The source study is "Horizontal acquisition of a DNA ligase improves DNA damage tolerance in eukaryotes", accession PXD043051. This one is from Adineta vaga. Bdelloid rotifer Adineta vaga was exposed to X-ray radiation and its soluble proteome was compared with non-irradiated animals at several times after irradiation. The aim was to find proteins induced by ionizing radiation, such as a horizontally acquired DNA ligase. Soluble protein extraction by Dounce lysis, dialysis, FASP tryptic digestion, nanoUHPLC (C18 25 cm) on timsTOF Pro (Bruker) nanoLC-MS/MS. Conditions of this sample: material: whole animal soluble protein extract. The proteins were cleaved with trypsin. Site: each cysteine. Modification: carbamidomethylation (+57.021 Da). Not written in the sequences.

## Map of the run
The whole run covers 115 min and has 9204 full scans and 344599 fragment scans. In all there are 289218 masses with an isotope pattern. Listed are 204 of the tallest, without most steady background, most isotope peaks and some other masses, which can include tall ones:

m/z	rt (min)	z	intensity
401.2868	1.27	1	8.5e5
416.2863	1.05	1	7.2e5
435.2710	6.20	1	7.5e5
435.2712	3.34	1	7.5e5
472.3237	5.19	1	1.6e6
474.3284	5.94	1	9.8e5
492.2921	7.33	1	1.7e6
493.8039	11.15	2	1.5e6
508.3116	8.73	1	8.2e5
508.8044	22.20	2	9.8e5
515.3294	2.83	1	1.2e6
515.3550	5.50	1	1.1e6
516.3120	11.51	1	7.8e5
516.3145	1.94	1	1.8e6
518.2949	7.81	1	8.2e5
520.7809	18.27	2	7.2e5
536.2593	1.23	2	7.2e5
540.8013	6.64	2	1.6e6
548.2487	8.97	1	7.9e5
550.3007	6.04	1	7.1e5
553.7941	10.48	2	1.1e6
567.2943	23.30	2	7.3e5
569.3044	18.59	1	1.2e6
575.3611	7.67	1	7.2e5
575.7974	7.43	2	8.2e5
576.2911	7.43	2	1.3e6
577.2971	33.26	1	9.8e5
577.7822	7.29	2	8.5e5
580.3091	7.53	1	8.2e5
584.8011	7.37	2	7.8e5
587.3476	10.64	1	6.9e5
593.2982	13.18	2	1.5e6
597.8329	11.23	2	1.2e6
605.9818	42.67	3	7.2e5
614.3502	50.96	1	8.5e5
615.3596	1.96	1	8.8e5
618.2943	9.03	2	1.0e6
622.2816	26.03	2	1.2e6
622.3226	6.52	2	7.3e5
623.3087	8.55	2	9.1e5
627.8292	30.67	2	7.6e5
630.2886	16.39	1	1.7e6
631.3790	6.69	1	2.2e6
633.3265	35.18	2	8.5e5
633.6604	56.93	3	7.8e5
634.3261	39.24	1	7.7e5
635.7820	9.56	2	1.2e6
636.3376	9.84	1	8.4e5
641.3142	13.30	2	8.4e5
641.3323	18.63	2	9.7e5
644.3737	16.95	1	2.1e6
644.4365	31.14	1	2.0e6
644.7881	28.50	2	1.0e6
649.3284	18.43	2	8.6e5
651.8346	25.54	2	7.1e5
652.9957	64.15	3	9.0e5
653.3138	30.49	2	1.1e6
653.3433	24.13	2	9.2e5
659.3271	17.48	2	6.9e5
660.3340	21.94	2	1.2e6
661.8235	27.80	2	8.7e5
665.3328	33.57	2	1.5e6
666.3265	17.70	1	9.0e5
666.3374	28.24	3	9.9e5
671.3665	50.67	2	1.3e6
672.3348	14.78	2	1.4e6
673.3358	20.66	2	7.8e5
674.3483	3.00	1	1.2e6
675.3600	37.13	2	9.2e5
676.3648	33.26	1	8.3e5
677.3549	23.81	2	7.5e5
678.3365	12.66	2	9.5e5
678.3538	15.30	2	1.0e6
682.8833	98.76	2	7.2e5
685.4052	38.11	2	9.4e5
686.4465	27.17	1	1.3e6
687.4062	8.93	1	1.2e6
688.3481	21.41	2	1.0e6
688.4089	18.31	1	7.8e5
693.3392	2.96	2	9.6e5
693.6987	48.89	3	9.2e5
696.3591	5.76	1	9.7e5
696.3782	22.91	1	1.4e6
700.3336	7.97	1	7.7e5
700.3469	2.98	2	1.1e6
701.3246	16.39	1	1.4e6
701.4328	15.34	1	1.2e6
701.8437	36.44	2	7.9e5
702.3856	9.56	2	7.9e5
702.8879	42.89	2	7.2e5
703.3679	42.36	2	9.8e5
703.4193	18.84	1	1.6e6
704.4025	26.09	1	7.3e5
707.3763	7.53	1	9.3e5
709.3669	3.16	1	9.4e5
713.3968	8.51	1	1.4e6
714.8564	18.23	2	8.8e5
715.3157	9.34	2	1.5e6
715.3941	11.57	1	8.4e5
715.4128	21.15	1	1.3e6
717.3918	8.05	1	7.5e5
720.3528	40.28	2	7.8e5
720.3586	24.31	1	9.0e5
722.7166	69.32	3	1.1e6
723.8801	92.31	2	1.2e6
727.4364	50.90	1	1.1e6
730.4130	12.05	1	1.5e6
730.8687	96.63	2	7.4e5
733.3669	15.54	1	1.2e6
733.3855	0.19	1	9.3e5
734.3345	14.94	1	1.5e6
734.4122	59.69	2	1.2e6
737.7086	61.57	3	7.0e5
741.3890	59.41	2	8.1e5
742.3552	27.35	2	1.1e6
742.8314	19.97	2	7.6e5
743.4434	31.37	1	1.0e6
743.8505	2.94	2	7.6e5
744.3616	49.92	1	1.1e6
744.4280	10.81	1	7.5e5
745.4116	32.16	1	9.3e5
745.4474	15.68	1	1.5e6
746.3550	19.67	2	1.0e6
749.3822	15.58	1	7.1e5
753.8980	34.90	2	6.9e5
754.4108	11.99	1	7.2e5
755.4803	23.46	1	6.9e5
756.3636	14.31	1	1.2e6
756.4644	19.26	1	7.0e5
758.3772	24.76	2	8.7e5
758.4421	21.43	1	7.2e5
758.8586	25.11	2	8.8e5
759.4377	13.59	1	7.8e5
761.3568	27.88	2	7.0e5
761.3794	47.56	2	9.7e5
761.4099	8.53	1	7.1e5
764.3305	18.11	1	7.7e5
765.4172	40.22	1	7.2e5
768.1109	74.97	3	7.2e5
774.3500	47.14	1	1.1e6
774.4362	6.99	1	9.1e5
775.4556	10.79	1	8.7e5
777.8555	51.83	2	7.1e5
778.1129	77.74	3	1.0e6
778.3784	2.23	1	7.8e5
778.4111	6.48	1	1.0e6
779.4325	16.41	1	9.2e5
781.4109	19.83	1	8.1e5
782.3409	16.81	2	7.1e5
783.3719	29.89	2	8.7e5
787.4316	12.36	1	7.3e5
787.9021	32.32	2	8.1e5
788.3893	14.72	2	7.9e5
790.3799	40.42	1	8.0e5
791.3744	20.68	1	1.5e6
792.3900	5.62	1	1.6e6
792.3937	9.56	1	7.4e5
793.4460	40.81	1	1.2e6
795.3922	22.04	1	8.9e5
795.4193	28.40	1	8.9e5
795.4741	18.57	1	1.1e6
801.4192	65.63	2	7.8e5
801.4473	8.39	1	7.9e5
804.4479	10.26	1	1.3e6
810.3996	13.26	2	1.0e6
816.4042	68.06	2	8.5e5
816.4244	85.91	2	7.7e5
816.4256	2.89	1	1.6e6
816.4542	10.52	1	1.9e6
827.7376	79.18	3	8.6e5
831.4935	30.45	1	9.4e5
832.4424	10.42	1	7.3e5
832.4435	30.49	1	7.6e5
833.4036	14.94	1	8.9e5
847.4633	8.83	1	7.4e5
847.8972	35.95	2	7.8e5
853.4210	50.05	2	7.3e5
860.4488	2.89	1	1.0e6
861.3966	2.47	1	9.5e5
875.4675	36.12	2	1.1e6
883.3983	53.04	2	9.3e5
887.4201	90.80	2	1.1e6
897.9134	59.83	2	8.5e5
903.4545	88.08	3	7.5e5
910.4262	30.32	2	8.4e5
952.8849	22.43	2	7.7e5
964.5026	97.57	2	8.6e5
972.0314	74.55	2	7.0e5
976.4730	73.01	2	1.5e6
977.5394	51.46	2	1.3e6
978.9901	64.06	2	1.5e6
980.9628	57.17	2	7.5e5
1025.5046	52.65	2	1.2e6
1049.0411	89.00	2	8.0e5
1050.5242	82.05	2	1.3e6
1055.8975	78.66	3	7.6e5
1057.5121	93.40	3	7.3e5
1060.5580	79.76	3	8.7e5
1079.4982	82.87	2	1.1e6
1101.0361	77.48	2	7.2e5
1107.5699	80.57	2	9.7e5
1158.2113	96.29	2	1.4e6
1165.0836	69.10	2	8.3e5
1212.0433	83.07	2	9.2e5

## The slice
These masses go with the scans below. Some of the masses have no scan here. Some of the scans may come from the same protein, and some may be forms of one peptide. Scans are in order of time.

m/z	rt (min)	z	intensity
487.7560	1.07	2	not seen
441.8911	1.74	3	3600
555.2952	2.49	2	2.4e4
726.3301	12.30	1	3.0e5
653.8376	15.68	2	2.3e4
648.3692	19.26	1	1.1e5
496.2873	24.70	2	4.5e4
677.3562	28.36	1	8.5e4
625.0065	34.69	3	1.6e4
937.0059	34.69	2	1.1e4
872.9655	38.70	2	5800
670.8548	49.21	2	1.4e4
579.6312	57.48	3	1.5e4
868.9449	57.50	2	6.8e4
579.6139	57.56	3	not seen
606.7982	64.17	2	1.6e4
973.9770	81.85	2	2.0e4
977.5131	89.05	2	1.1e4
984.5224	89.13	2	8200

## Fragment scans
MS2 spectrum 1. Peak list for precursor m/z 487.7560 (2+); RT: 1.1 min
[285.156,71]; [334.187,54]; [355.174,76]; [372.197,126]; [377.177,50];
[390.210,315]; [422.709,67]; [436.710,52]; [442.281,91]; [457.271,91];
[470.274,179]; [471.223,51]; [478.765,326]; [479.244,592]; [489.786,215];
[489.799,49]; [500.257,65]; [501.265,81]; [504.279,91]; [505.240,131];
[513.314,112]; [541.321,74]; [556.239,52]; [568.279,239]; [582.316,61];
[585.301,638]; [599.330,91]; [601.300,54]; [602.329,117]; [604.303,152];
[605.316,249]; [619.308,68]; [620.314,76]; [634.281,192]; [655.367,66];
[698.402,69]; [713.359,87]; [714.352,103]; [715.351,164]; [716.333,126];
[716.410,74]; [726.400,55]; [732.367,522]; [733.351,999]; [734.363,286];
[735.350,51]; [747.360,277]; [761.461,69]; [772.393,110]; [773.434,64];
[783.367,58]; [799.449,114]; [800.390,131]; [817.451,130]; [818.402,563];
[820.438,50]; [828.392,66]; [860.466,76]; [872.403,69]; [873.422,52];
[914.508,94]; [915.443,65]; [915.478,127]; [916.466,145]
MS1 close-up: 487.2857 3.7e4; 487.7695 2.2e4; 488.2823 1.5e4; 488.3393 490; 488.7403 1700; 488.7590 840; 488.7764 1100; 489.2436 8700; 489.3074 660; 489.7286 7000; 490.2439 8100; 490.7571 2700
Shortlist:
  RALEDQSR - 99%
Assigned peaks: b5 = 585.301; precursor-17(2+) = 479.244; y7 = 818.402; y3 = 390.210; y6 = 747.360; b5-17 = 568.279; y5 = 634.281; b4 = 470.274; y4 = 505.240; b7 = 800.390; y3-18 = 372.197; a7 = 772.393; a4 = 442.281; b6 = 713.359; b7-17 = 783.367

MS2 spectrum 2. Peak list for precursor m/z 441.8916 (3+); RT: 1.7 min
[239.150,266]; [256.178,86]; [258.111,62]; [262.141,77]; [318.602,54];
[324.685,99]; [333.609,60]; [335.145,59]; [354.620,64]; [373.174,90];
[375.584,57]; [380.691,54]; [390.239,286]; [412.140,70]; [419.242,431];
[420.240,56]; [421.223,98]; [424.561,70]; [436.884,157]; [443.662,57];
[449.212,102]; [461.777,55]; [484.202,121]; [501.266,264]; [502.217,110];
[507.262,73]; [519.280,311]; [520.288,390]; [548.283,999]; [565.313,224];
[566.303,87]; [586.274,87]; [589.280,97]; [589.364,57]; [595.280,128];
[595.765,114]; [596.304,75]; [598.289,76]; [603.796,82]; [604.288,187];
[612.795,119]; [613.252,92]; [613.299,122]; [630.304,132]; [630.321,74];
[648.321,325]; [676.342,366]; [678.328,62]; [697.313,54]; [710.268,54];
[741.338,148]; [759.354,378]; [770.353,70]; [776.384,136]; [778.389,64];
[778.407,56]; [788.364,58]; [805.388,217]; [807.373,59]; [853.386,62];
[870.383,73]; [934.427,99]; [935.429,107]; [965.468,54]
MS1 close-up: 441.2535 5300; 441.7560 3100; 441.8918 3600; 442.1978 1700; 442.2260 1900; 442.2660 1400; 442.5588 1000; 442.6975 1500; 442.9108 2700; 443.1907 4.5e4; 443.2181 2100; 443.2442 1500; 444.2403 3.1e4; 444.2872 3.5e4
Shortlist:
  VRYEQEEKDK - 99%
Assigned peaks: b4 = 548.283; b3 = 419.242; a4 = 520.288; y6-17 = 759.354; b5 = 676.342; y5 = 648.321; y4 = 519.280; y3 = 390.239; b2-17 = 239.150; y4-18 = 501.266; b6 = 805.388; y9-17(2+) = 604.288; y6 = 776.384; y5-18 = 630.304; y9(2+) iso1 = 613.299; y9(2+) = 612.795; int. EEKD = 502.217; b7 iso1 = 935.429; b7 = 934.427; b9(2+) = 589.280; int. EKD = 373.174; b2 = 256.178; y9-18(2+) = 603.796; y2 = 262.141; int. EQ = 258.111; b6-17 = 788.364

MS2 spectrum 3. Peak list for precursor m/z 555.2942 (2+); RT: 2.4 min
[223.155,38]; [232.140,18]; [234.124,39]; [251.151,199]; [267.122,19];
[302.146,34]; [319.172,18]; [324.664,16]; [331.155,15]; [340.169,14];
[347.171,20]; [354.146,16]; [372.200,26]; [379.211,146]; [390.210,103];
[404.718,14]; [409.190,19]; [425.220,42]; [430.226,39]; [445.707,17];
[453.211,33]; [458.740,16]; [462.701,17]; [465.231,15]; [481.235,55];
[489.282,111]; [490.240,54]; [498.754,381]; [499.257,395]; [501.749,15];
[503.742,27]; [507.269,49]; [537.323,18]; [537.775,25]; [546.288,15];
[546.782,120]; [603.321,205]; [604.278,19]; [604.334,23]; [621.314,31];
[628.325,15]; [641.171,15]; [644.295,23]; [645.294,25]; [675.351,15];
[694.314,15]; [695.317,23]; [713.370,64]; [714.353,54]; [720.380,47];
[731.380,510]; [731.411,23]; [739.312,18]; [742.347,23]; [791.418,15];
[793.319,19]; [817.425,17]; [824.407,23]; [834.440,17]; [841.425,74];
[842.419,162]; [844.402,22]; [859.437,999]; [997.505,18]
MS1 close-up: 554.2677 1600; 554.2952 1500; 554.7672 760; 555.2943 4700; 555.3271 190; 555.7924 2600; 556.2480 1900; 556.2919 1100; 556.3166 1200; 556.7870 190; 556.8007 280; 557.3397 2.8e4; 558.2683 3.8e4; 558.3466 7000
Shortlist:
  LHQQNVASGR - 99%
Assigned peaks: y8 = 859.437; y7 = 731.380; y9(2+) iso1 = 499.257; y9(2+) = 498.754; y6 = 603.321; b2 = 251.151; y8-17 = 842.419; b3 = 379.211; precursor-17(2+) = 546.782; y5 = 489.282; y4 = 390.210; y8-18 = 841.425; y7-18 = 713.370; y7-17 = 714.353; b4-17 = 490.240; b4 = 507.269; b6 = 720.380; y8(2+) = 430.226; a2 = 223.155; y3-17 = 302.146; b5 = 621.314; y4-18 = 372.200; b5-17 = 604.278; y2 = 232.140; y3 = 319.172; b7 = 791.418; precursor-18(2+) = 546.288

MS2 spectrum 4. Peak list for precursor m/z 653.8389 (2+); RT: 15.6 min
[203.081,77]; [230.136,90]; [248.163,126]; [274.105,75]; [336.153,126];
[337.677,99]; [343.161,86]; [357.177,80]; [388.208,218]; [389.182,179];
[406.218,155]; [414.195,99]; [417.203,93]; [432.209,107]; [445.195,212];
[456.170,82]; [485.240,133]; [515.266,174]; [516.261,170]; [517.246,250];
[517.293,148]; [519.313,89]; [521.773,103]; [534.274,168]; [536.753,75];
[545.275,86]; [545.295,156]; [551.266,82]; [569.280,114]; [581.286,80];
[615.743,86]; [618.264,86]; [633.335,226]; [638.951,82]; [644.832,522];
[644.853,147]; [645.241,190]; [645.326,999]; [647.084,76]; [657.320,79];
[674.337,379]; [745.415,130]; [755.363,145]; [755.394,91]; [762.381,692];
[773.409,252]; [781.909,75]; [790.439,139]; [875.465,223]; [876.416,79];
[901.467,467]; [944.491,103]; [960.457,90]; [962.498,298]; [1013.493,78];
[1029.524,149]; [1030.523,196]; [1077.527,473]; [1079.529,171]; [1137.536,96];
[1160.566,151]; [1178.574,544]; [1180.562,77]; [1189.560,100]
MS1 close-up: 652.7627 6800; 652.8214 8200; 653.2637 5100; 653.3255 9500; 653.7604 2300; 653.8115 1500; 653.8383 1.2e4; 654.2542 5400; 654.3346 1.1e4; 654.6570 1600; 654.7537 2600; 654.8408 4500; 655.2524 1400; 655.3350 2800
Shortlist:
  KTDSIEVQQMK - 99%
Assigned peaks: precursor-17(2+) = 645.326; y6 = 762.381; y10 = 1178.574; precursor-18(2+) = 644.832; y9 = 1077.527; b8 = 901.467; b6 = 674.337; y8 = 962.498; b7 = 773.409; y4-17 = 517.246; y5 = 633.335; y7 = 875.465; int. DSIE = 445.195; y3-17 = 389.182; b9(2+) = 515.266; y4-18 = 516.261; y4 = 534.274; b5 = 545.295; y3 = 406.218; b10 = 1160.566; b9 = 1029.524; int. EVQQ = 485.240; a7 = 745.415; b4 = 432.209; y8-18 = 944.491; b6(2+) = 337.677; b4-18 = 414.195; b7-18 = 755.394; int. EVQ = 357.177; y10-17(2+) = 581.286; b6-17 = 657.320

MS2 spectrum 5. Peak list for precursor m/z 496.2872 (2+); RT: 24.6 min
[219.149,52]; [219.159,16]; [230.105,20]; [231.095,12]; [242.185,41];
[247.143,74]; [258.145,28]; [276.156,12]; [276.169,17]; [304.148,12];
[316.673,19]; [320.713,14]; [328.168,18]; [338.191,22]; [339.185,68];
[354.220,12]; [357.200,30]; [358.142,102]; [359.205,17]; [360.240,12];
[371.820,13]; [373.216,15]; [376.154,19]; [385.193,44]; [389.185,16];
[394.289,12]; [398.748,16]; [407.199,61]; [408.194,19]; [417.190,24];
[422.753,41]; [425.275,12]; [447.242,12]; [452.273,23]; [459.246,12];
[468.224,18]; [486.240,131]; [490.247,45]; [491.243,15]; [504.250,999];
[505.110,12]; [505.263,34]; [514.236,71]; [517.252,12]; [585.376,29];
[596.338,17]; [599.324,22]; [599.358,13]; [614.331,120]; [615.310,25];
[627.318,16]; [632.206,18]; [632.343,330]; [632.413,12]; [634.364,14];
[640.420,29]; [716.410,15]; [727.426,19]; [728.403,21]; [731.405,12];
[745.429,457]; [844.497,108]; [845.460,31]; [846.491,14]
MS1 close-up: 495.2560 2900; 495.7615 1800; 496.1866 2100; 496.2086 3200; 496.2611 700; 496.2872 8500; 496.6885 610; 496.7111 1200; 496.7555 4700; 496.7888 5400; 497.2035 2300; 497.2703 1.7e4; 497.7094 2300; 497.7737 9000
Shortlist:
  FVIKPMEK - 99%
Assigned peaks: y4 = 504.250; y6 = 745.429; y5 = 632.343; y4-18 = 486.240; y5-18 = 614.331; y7 = 844.497; int. PME = 358.142; b2 = 247.143; y3 = 407.199; a2 = 219.149; int. IK = 242.185; y7(2+) = 422.753; b7 = 845.460; b5 = 585.376; y2-18 = 258.145; y5-17 = 615.310; y6-17 = 728.403; y6-18 = 727.426; y5(2+) = 316.673; y3-18 = 389.185; y6(2+) = 373.216; b6 = 716.410; y2 = 276.156

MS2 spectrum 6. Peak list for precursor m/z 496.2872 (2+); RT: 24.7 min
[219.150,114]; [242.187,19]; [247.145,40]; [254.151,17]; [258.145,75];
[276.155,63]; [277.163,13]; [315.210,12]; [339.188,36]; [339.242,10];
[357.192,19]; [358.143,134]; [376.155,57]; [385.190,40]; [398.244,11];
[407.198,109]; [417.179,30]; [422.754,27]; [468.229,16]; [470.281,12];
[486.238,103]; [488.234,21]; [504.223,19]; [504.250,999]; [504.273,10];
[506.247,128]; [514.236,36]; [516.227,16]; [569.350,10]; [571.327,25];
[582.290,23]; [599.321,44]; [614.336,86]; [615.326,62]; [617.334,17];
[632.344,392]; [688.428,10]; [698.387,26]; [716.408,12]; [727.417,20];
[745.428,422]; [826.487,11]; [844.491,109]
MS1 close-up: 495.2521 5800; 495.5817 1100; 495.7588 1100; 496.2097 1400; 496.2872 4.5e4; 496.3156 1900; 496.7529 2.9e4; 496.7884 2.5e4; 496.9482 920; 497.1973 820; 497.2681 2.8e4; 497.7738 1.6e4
The same precursor as scan 5 and at about the same time. Recurring here: that scan's b6, y2, y3, y4, y5, y6, y7 and y7(2+).
Shortlist:
  FVIKPMEK - 99%
Assigned peaks: y4 = 504.250; y6 = 745.428; y5 = 632.344; int. PME = 358.143; a2 = 219.150; y3 = 407.198; y7 = 844.491; y4-18 = 486.238; y5-18 = 614.336; y2-18 = 258.145; y2 = 276.155; y5-17 = 615.326; b2 = 247.145; y7(2+) = 422.754; y6-18 = 727.417; int. IK = 242.187; b6 = 716.408; int. IKPM = 470.281; y7-18 = 826.487; int. IKP = 339.242

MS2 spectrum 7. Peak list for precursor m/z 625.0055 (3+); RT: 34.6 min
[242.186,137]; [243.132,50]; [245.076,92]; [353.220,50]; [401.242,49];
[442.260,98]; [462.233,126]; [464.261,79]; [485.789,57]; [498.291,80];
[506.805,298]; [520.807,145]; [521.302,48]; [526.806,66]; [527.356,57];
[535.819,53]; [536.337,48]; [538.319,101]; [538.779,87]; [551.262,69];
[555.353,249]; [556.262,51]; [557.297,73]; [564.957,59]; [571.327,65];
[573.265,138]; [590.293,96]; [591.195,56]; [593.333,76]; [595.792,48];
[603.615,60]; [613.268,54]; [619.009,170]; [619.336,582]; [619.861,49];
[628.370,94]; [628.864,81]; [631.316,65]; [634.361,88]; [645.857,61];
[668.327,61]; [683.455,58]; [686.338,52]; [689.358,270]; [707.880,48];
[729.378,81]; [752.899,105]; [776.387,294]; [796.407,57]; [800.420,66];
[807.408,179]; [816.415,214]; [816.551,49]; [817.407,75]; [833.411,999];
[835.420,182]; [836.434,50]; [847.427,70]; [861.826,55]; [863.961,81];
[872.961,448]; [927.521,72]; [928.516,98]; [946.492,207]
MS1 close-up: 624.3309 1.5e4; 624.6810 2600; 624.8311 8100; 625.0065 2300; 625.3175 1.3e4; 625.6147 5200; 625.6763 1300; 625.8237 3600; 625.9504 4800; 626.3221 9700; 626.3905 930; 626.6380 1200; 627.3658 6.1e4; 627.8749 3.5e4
Shortlist:
  KLEALKDELGSVQNSNK - 99%
Assigned peaks: y8 = 833.411; precursor-17(3+) = 619.336; y16(2+) = 872.961; y7 = 776.387; y6 = 689.358; b5 = 555.353; y15(2+) = 816.415; y9 = 946.492; y15-18(2+) = 807.408; precursor-18(3+) = 619.009; b9(2+) = 520.807; y5-17 = 573.265; b2 = 242.186; y4 = 462.233; b5-17 = 538.319; b4 = 442.260; y5 = 590.293; int. DE = 245.076; b16(2+) = 863.961; b8(2+) = 464.261; b8 = 927.521; b6 = 683.455; a5 = 527.356; b3-18 = 353.220; y11(2+) = 595.792

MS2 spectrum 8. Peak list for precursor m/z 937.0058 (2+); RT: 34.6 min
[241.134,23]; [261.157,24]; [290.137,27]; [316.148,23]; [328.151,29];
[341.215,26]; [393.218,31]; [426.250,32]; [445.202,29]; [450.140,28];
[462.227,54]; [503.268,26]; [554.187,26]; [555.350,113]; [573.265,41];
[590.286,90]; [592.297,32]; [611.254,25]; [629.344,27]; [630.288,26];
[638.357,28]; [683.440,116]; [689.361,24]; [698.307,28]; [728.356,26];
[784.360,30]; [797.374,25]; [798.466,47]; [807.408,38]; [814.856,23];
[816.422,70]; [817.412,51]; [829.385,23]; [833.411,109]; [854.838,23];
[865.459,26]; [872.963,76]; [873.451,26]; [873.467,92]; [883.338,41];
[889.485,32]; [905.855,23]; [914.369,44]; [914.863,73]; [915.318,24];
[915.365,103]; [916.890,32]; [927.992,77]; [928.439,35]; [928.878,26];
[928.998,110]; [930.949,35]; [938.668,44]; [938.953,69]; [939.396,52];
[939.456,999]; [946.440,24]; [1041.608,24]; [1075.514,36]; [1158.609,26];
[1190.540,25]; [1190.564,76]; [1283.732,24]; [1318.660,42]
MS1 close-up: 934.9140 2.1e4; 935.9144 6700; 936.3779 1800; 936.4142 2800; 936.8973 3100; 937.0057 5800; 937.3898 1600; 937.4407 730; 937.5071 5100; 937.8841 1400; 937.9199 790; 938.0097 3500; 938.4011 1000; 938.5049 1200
The same neutral mass as scan 7, in a different charge state and at about the same time. The peaks in common include that scan's b5, b6, y4, y5, y6, y8, y15(2+) and y16(2+).
Shortlist:
  KLEALKDELGSVQNSNK - 99%
Assigned peaks: b6 = 683.440; b5 = 555.350; y8 = 833.411; y16(2+) iso1 = 873.467; y5 = 590.286; precursor-18(2+) = 927.992; y16(2+) = 872.963; y11 = 1190.564; y15(2+) = 816.422; y4 = 462.227; b7 = 798.466; y12 = 1318.660; y5-17 = 573.265; y15-18(2+) = 807.408; y4-17 = 445.202; y2 = 261.157; y6 = 689.361; b12 = 1283.732

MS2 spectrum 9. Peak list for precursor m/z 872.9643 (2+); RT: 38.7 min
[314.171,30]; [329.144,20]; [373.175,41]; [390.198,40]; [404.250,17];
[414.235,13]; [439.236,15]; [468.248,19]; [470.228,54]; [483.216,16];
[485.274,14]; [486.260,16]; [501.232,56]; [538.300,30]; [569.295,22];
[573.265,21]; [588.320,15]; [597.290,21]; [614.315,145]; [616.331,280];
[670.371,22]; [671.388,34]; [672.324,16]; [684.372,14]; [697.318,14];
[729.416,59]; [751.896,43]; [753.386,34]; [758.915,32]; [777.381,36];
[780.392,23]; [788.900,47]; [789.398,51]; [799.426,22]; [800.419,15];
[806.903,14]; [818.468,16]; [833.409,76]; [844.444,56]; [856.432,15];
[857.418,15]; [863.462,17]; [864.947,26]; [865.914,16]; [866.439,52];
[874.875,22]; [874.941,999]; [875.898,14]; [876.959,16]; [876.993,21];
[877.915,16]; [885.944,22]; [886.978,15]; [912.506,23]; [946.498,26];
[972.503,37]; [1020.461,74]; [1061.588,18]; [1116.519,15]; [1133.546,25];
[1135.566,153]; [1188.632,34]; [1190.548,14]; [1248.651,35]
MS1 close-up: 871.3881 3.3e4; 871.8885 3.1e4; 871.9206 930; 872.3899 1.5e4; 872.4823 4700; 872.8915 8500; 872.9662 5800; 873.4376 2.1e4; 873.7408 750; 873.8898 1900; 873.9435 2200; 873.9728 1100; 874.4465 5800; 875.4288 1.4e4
Against scan 7, this peptide measures about 128.08 Da lighter. Recurring here: scan 7's y8 and y9. Shifted by that mass: scan 7's b4 to 314.171 (b3 here), b8 to 799.426 (b7 here).
Shortlist:
  LEALKDELGSVQNSNK - 90%
Assigned peaks: y8 = 833.409; y14(2+) = 751.896; b3 = 314.171; y9 = 946.498; b8 = 912.506; b6 = 670.371; b7 = 799.426; y5-17 = 573.265; y6-17 = 672.324; b9(2+) = 485.274; y11 = 1190.548

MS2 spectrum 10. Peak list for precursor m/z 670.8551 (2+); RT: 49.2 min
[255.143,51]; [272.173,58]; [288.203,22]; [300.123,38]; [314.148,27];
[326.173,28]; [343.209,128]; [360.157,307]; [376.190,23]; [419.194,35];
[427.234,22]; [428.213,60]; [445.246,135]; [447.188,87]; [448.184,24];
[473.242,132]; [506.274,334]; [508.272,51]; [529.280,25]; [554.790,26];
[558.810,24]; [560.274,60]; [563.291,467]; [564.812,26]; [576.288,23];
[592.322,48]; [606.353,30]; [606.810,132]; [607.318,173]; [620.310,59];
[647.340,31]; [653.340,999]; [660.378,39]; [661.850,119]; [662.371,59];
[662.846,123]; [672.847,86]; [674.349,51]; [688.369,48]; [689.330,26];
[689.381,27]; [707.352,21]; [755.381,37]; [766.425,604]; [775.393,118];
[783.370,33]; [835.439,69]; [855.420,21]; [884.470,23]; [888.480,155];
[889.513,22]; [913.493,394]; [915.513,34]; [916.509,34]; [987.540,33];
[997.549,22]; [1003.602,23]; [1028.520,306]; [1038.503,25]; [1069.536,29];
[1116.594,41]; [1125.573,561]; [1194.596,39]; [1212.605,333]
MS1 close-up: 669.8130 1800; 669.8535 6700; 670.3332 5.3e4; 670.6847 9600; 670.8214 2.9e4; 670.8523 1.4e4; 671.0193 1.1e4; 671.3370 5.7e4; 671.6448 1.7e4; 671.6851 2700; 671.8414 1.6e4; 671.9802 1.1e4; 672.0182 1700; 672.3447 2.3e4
Shortlist:
  KSPDFIFYAPR - 99%
Assigned peaks: y5 = 653.340; y6 = 766.425; y9 = 1125.573; y9(2+) = 563.291; y7 = 913.493; y4 = 506.274; y10 = 1212.605; int. PDF = 360.157; y8 = 1028.520; int. PDFI = 473.242; y10(2+) = 606.810; y3 = 343.209; precursor-18(2+) = 661.850; int. SPDF = 447.188; b7 = 835.439; b4 = 428.213; int. PDFIF = 620.310; y2 = 272.173; y2-17 = 255.143; b6 = 688.369; y10-18 = 1194.596; int. PDFIFY = 783.370; b9 = 1069.536; int. DFI = 376.190

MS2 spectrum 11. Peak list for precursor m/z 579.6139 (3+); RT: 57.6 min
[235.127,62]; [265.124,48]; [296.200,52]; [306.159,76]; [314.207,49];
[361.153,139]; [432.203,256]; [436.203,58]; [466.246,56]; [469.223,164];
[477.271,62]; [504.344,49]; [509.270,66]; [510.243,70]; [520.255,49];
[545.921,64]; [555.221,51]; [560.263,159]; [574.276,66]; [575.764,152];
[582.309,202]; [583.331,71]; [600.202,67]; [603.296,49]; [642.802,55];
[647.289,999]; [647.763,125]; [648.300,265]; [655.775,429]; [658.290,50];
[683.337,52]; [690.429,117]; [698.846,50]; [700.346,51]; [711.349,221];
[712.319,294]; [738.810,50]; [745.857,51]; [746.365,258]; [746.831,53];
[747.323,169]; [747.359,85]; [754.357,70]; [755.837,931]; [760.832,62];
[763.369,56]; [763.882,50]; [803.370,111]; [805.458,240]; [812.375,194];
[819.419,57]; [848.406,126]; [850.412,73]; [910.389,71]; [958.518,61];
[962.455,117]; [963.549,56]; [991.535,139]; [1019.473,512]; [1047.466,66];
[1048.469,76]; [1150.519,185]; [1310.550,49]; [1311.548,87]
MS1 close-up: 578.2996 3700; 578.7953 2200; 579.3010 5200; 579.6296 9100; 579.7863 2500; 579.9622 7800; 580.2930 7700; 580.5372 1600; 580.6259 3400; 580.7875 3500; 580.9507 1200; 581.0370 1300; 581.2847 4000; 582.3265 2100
Shortlist:
  ILSLCMGNHELYMR - 99%
Assigned peaks: y12(2+) = 755.837; y8 = 1019.473; y10(2+) = 655.775; y11(2+) = 712.319; y5 = 711.349; y4 = 582.309; y13(2+) = 812.375; y9 = 1150.519; y12-17(2+) = 747.323; y3 = 469.223; y9(2+) = 575.764; int. SLC = 361.153; y6 = 848.406; y7 = 962.455; y13-18(2+) = 803.370; y2 = 306.159; y8(2+) = 510.243; y12-18(2+) = 746.831; b3-18 = 296.200; b6-18 = 700.346; b3 = 314.207; y10 = 1310.550

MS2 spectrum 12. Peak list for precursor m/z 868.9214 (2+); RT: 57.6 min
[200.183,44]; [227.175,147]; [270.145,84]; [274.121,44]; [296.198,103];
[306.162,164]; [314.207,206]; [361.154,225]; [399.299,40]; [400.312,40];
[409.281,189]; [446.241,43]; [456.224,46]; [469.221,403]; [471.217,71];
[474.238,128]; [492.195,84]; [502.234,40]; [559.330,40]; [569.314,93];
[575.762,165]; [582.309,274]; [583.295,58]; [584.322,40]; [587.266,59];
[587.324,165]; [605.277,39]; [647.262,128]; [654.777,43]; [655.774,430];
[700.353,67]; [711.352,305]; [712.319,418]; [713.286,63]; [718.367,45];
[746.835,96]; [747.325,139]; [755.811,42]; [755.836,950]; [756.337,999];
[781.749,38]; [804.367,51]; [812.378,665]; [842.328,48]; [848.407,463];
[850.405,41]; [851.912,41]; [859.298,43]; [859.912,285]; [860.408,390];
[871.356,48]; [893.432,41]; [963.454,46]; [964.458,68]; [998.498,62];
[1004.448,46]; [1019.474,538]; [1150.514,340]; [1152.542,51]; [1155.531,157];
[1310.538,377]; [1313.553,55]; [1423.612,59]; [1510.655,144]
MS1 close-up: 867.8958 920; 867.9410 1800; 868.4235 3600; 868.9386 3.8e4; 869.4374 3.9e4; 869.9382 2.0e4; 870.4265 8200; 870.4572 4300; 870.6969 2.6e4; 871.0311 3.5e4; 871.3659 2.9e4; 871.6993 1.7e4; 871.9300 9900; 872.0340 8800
The same neutral mass as scan 11, at another charge and at about the same time. Recurring here: scan 11's y8, y9, y9(2+), y10, y10(2+), y11(2+), y12(2+) and y13(2+).
Shortlist:
  ILSLCMGNHELYMR - 99%
Assigned peaks: y12(2+) iso1 = 756.337; y12(2+) = 755.836; y13(2+) = 812.378; y8 = 1019.474; y6 = 848.407; y10(2+) = 655.774; y11(2+) = 712.319; y3 = 469.221; precursor-17(2+) = 860.408; y10 = 1310.538; y9 = 1150.514; y5 = 711.352; precursor-18(2+) = 859.912; y4 = 582.309; int. SLC = 361.154; b3 = 314.207; b4-18 = 409.281; y9(2+) = 575.762; b5 = 587.324; y2 = 306.162; b10 = 1155.531; b2 = 227.175; y12 = 1510.655; y12-17(2+) = 747.325; y10-17(2+) = 647.262; int. LSLC = 474.238; b3-18 = 296.198; y12-18(2+) = 746.835; b5-18 = 569.314; int. SLCM = 492.195; b6-18 = 700.353; b6 = 718.367; int. LC = 274.121; a5 = 559.330

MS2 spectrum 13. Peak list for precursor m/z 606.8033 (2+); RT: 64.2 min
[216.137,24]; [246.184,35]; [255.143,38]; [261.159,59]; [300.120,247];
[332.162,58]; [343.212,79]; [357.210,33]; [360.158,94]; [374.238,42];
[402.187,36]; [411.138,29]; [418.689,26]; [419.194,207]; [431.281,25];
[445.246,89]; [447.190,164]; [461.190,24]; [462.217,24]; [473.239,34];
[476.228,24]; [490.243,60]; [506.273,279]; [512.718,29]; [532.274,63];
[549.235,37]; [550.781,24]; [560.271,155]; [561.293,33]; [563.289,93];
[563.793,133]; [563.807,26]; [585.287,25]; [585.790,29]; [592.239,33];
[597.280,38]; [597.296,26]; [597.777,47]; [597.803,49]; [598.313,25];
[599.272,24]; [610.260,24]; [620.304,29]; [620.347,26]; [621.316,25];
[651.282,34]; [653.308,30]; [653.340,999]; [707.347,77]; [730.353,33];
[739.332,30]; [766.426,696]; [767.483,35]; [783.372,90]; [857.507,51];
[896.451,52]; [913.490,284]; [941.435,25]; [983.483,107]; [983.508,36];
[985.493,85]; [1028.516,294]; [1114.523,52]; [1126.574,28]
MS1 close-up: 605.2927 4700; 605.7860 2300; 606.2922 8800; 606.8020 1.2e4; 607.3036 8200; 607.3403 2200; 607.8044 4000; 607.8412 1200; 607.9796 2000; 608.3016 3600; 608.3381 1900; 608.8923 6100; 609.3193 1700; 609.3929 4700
Relative to scan 10, the neutral mass is about 128.10 Da lighter. Recurring here: that scan's y3, y4, y5, y6, y7, y8 and y9(2+). Shifted by that mass: scan 10's b6 to 560.271 (b5 here), b7 to 707.347 (b6 here), b9 to 941.435 (b8 here).
Shortlist:
  SPDFIFYAPR - 99%
Assigned peaks: y5 = 653.340; y6 = 766.426; y8 = 1028.516; y7 = 913.490; y4 = 506.273; b3 = 300.120; a4 = 419.194; b4 = 447.190; b5 = 560.271; int. PDF = 360.158; y9(2+) = 563.289; int. PDFIFY = 783.372; y3 = 343.212; b6 = 707.347; a5 = 532.274; int. FI = 261.159; int. YAP = 332.162; y7-17 = 896.451; precursor-18(2+) = 597.803; y2-17 = 255.143; int. PDFI = 473.239; int. PDFIF = 620.304; b8 = 941.435

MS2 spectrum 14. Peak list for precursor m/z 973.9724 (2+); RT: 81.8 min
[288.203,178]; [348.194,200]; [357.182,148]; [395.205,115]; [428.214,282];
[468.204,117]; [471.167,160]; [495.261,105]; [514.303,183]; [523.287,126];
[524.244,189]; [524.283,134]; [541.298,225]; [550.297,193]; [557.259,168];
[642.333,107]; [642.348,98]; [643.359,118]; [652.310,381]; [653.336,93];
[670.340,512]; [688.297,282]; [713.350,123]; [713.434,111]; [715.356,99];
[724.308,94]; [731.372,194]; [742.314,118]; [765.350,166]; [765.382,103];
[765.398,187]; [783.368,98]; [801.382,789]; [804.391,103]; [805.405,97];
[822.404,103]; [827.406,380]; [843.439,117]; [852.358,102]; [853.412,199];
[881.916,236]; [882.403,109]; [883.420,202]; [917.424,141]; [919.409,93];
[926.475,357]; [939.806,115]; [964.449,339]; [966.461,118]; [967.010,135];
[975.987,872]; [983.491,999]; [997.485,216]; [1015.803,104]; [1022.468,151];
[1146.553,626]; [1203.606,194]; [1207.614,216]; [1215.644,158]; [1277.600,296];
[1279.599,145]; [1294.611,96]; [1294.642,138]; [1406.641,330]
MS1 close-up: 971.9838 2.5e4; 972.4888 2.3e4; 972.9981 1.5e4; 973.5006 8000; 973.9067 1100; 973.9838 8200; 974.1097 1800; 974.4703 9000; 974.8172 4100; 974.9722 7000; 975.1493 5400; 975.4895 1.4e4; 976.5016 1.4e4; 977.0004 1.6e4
Shortlist:
  IAQDLEMYGVNYFDIR - 99%
Assigned peaks: y8 = 983.491; b7 = 801.382; y9 = 1146.553; b6 = 670.340; y6 = 827.406; y7 = 926.475; b8 = 964.449; y11 = 1406.641; y10 = 1277.600; b4 = 428.214; y14(2+) = 881.916; b5 = 541.298; y4 = 550.297; y2 = 288.203; y15(2+) = 917.424; b5-18 = 523.287; y8-17 = 966.461; a6 = 642.348; b7-18 = 783.368

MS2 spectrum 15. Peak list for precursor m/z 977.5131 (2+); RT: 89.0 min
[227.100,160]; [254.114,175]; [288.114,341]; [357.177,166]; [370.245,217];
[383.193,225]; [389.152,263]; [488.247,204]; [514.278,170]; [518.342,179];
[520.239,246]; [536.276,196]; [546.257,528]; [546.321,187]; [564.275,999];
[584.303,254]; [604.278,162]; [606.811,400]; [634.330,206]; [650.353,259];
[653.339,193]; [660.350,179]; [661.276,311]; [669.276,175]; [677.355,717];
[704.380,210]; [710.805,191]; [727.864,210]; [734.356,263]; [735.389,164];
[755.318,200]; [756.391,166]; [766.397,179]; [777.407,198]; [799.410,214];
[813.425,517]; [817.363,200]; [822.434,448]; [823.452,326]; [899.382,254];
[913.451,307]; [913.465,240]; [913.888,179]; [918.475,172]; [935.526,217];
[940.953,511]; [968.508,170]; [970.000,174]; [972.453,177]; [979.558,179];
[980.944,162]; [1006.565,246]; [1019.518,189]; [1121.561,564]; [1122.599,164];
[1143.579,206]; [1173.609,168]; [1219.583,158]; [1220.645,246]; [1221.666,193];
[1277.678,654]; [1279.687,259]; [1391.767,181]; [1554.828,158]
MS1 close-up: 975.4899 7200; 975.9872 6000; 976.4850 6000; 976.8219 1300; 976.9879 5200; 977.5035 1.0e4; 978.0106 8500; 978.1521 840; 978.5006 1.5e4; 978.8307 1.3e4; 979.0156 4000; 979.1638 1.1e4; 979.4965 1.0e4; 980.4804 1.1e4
Shortlist:
  GTELYLGVDALGLNIYDK - 90%
Assigned peaks: b5 = 564.275; b6 = 677.355; y12 = 1277.678; b5-18 = 546.257; y7 = 822.434; b3 = 288.114; y9 = 1006.565; y11 = 1220.645; b4-18 = 383.193; y8 = 935.526; y5-18 = 634.330; y14(2+) = 777.407; a5 = 536.276; b10 = 1019.518; y8-17 = 918.475; precursor-18(2+) = 968.508; int. DALG = 357.177

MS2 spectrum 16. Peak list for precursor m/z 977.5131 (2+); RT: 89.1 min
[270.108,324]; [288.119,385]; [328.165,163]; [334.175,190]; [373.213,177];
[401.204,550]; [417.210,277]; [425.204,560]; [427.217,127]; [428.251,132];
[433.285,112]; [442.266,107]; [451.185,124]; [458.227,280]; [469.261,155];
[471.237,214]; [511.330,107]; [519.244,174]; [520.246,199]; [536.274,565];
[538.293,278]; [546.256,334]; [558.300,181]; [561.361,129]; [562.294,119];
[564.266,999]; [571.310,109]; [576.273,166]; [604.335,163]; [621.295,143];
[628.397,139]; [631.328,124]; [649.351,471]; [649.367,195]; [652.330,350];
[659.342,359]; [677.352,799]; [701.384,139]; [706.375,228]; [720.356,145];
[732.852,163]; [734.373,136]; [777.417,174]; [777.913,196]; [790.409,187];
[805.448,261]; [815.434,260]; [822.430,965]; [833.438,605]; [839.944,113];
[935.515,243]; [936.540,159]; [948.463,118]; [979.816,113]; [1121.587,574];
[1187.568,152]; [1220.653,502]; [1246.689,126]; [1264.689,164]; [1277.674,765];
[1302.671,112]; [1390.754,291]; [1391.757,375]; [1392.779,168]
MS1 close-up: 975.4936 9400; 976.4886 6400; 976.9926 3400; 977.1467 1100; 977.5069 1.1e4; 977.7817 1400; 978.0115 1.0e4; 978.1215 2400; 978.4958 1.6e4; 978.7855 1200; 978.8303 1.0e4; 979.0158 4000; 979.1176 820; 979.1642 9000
Same precursor as scan 15 and at about the same time. The peaks in common include that scan's b3, b5, b6, y7, y8, y11, y12 and y14(2+).
Shortlist:
  GTELYLGVDALGLNIYDK - 99%
Assigned peaks: b5 = 564.266; y7 = 822.430; b6 = 677.352; y12 = 1277.674; b8 = 833.438; y10 = 1121.587; a5 = 536.274; y3 = 425.204; b4 = 401.204; y11 = 1220.653; a6 = 649.351; b3 = 288.119; y13 iso1 = 1391.757; b6-18 = 659.342; y5 = 652.330; b5-18 = 546.256; b3-18 = 270.108; y13 = 1390.754; y4 = 538.293; a8 = 805.448; b8-18 = 815.434; y8 = 935.515; a7 = 706.375; y14(2+) iso1 = 777.913; int. YLG = 334.175; y14(2+) = 777.417; b7 = 734.373; b9 = 948.463

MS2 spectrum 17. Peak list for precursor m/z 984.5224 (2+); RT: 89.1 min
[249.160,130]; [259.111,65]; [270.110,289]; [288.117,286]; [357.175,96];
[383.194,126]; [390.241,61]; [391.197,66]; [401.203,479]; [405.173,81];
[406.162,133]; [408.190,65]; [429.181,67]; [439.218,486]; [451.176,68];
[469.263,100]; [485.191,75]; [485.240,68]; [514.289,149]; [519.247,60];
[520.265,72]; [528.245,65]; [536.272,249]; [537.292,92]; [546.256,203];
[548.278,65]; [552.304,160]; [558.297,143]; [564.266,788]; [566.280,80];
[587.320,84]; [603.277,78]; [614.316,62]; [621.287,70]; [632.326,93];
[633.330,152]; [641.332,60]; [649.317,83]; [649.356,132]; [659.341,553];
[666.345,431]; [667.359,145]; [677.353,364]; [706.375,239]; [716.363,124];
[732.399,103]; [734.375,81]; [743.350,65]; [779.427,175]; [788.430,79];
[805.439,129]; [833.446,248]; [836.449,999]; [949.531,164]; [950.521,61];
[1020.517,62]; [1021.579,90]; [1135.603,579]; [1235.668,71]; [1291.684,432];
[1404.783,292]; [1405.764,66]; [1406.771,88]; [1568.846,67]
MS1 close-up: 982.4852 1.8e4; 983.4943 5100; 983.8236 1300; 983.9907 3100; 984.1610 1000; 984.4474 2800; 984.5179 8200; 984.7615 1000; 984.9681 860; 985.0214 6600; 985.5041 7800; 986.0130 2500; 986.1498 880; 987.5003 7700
Shortlist: no peptide assigned

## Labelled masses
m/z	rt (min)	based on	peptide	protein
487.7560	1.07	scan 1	RALEDQSR	FERM domain-containing protein (A0A815FEV9)
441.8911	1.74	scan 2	VRYEQEEKDK	FERM domain-containing protein (A0A815FEV9)
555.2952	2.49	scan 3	LHQQNVASGR	FERM domain-containing protein (A0A815FEV9)
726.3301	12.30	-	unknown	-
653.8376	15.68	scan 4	KTDSIEVQQMK	FERM domain-containing protein (A0A815FEV9)
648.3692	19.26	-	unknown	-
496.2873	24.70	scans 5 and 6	FVIKPMEK	FERM domain-containing protein (A0A815FEV9)
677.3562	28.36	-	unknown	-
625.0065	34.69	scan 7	KLEALKDELGSVQNSNK	FERM domain-containing protein (A0A815FEV9)
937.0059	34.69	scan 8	KLEALKDELGSVQNSNK	FERM domain-containing protein (A0A815FEV9)
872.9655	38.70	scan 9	LEALKDELGSVQNSNK	FERM domain-containing protein (A0A815FEV9)
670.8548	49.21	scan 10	KSPDFIFYAPR	FERM domain-containing protein (A0A815FEV9)
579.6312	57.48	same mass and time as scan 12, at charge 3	ILSLCMGNHELYMR	FERM domain-containing protein (A0A815FEV9)
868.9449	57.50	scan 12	ILSLCMGNHELYMR	FERM domain-containing protein (A0A815FEV9)
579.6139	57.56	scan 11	ILSLCMGNHELYMR	FERM domain-containing protein (A0A815FEV9)
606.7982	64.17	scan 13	SPDFIFYAPR	FERM domain-containing protein (A0A815FEV9)
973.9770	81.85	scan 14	IAQDLEMYGVNYFDIR	FERM domain-containing protein (A0A815FEV9)
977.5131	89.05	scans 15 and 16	GTELYLGVDALGLNIYDK	FERM domain-containing protein (A0A815FEV9)
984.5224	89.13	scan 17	unknown	-

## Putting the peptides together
- Scans 1, 2, 3, 4, 5, 6, 7, 8, 9, 10, 11, 12, 13, 14, 15 and 16: 12 peptides of FERM domain-containing protein (BJG266_LOCUS33518, A0A815FEV9, Adineta steineri). These scans cover residues 185-200, 204-221, 246-264, 271-284, 287-297, 347-354, 391-400, 522-538 and 545-554 of its 578 residues.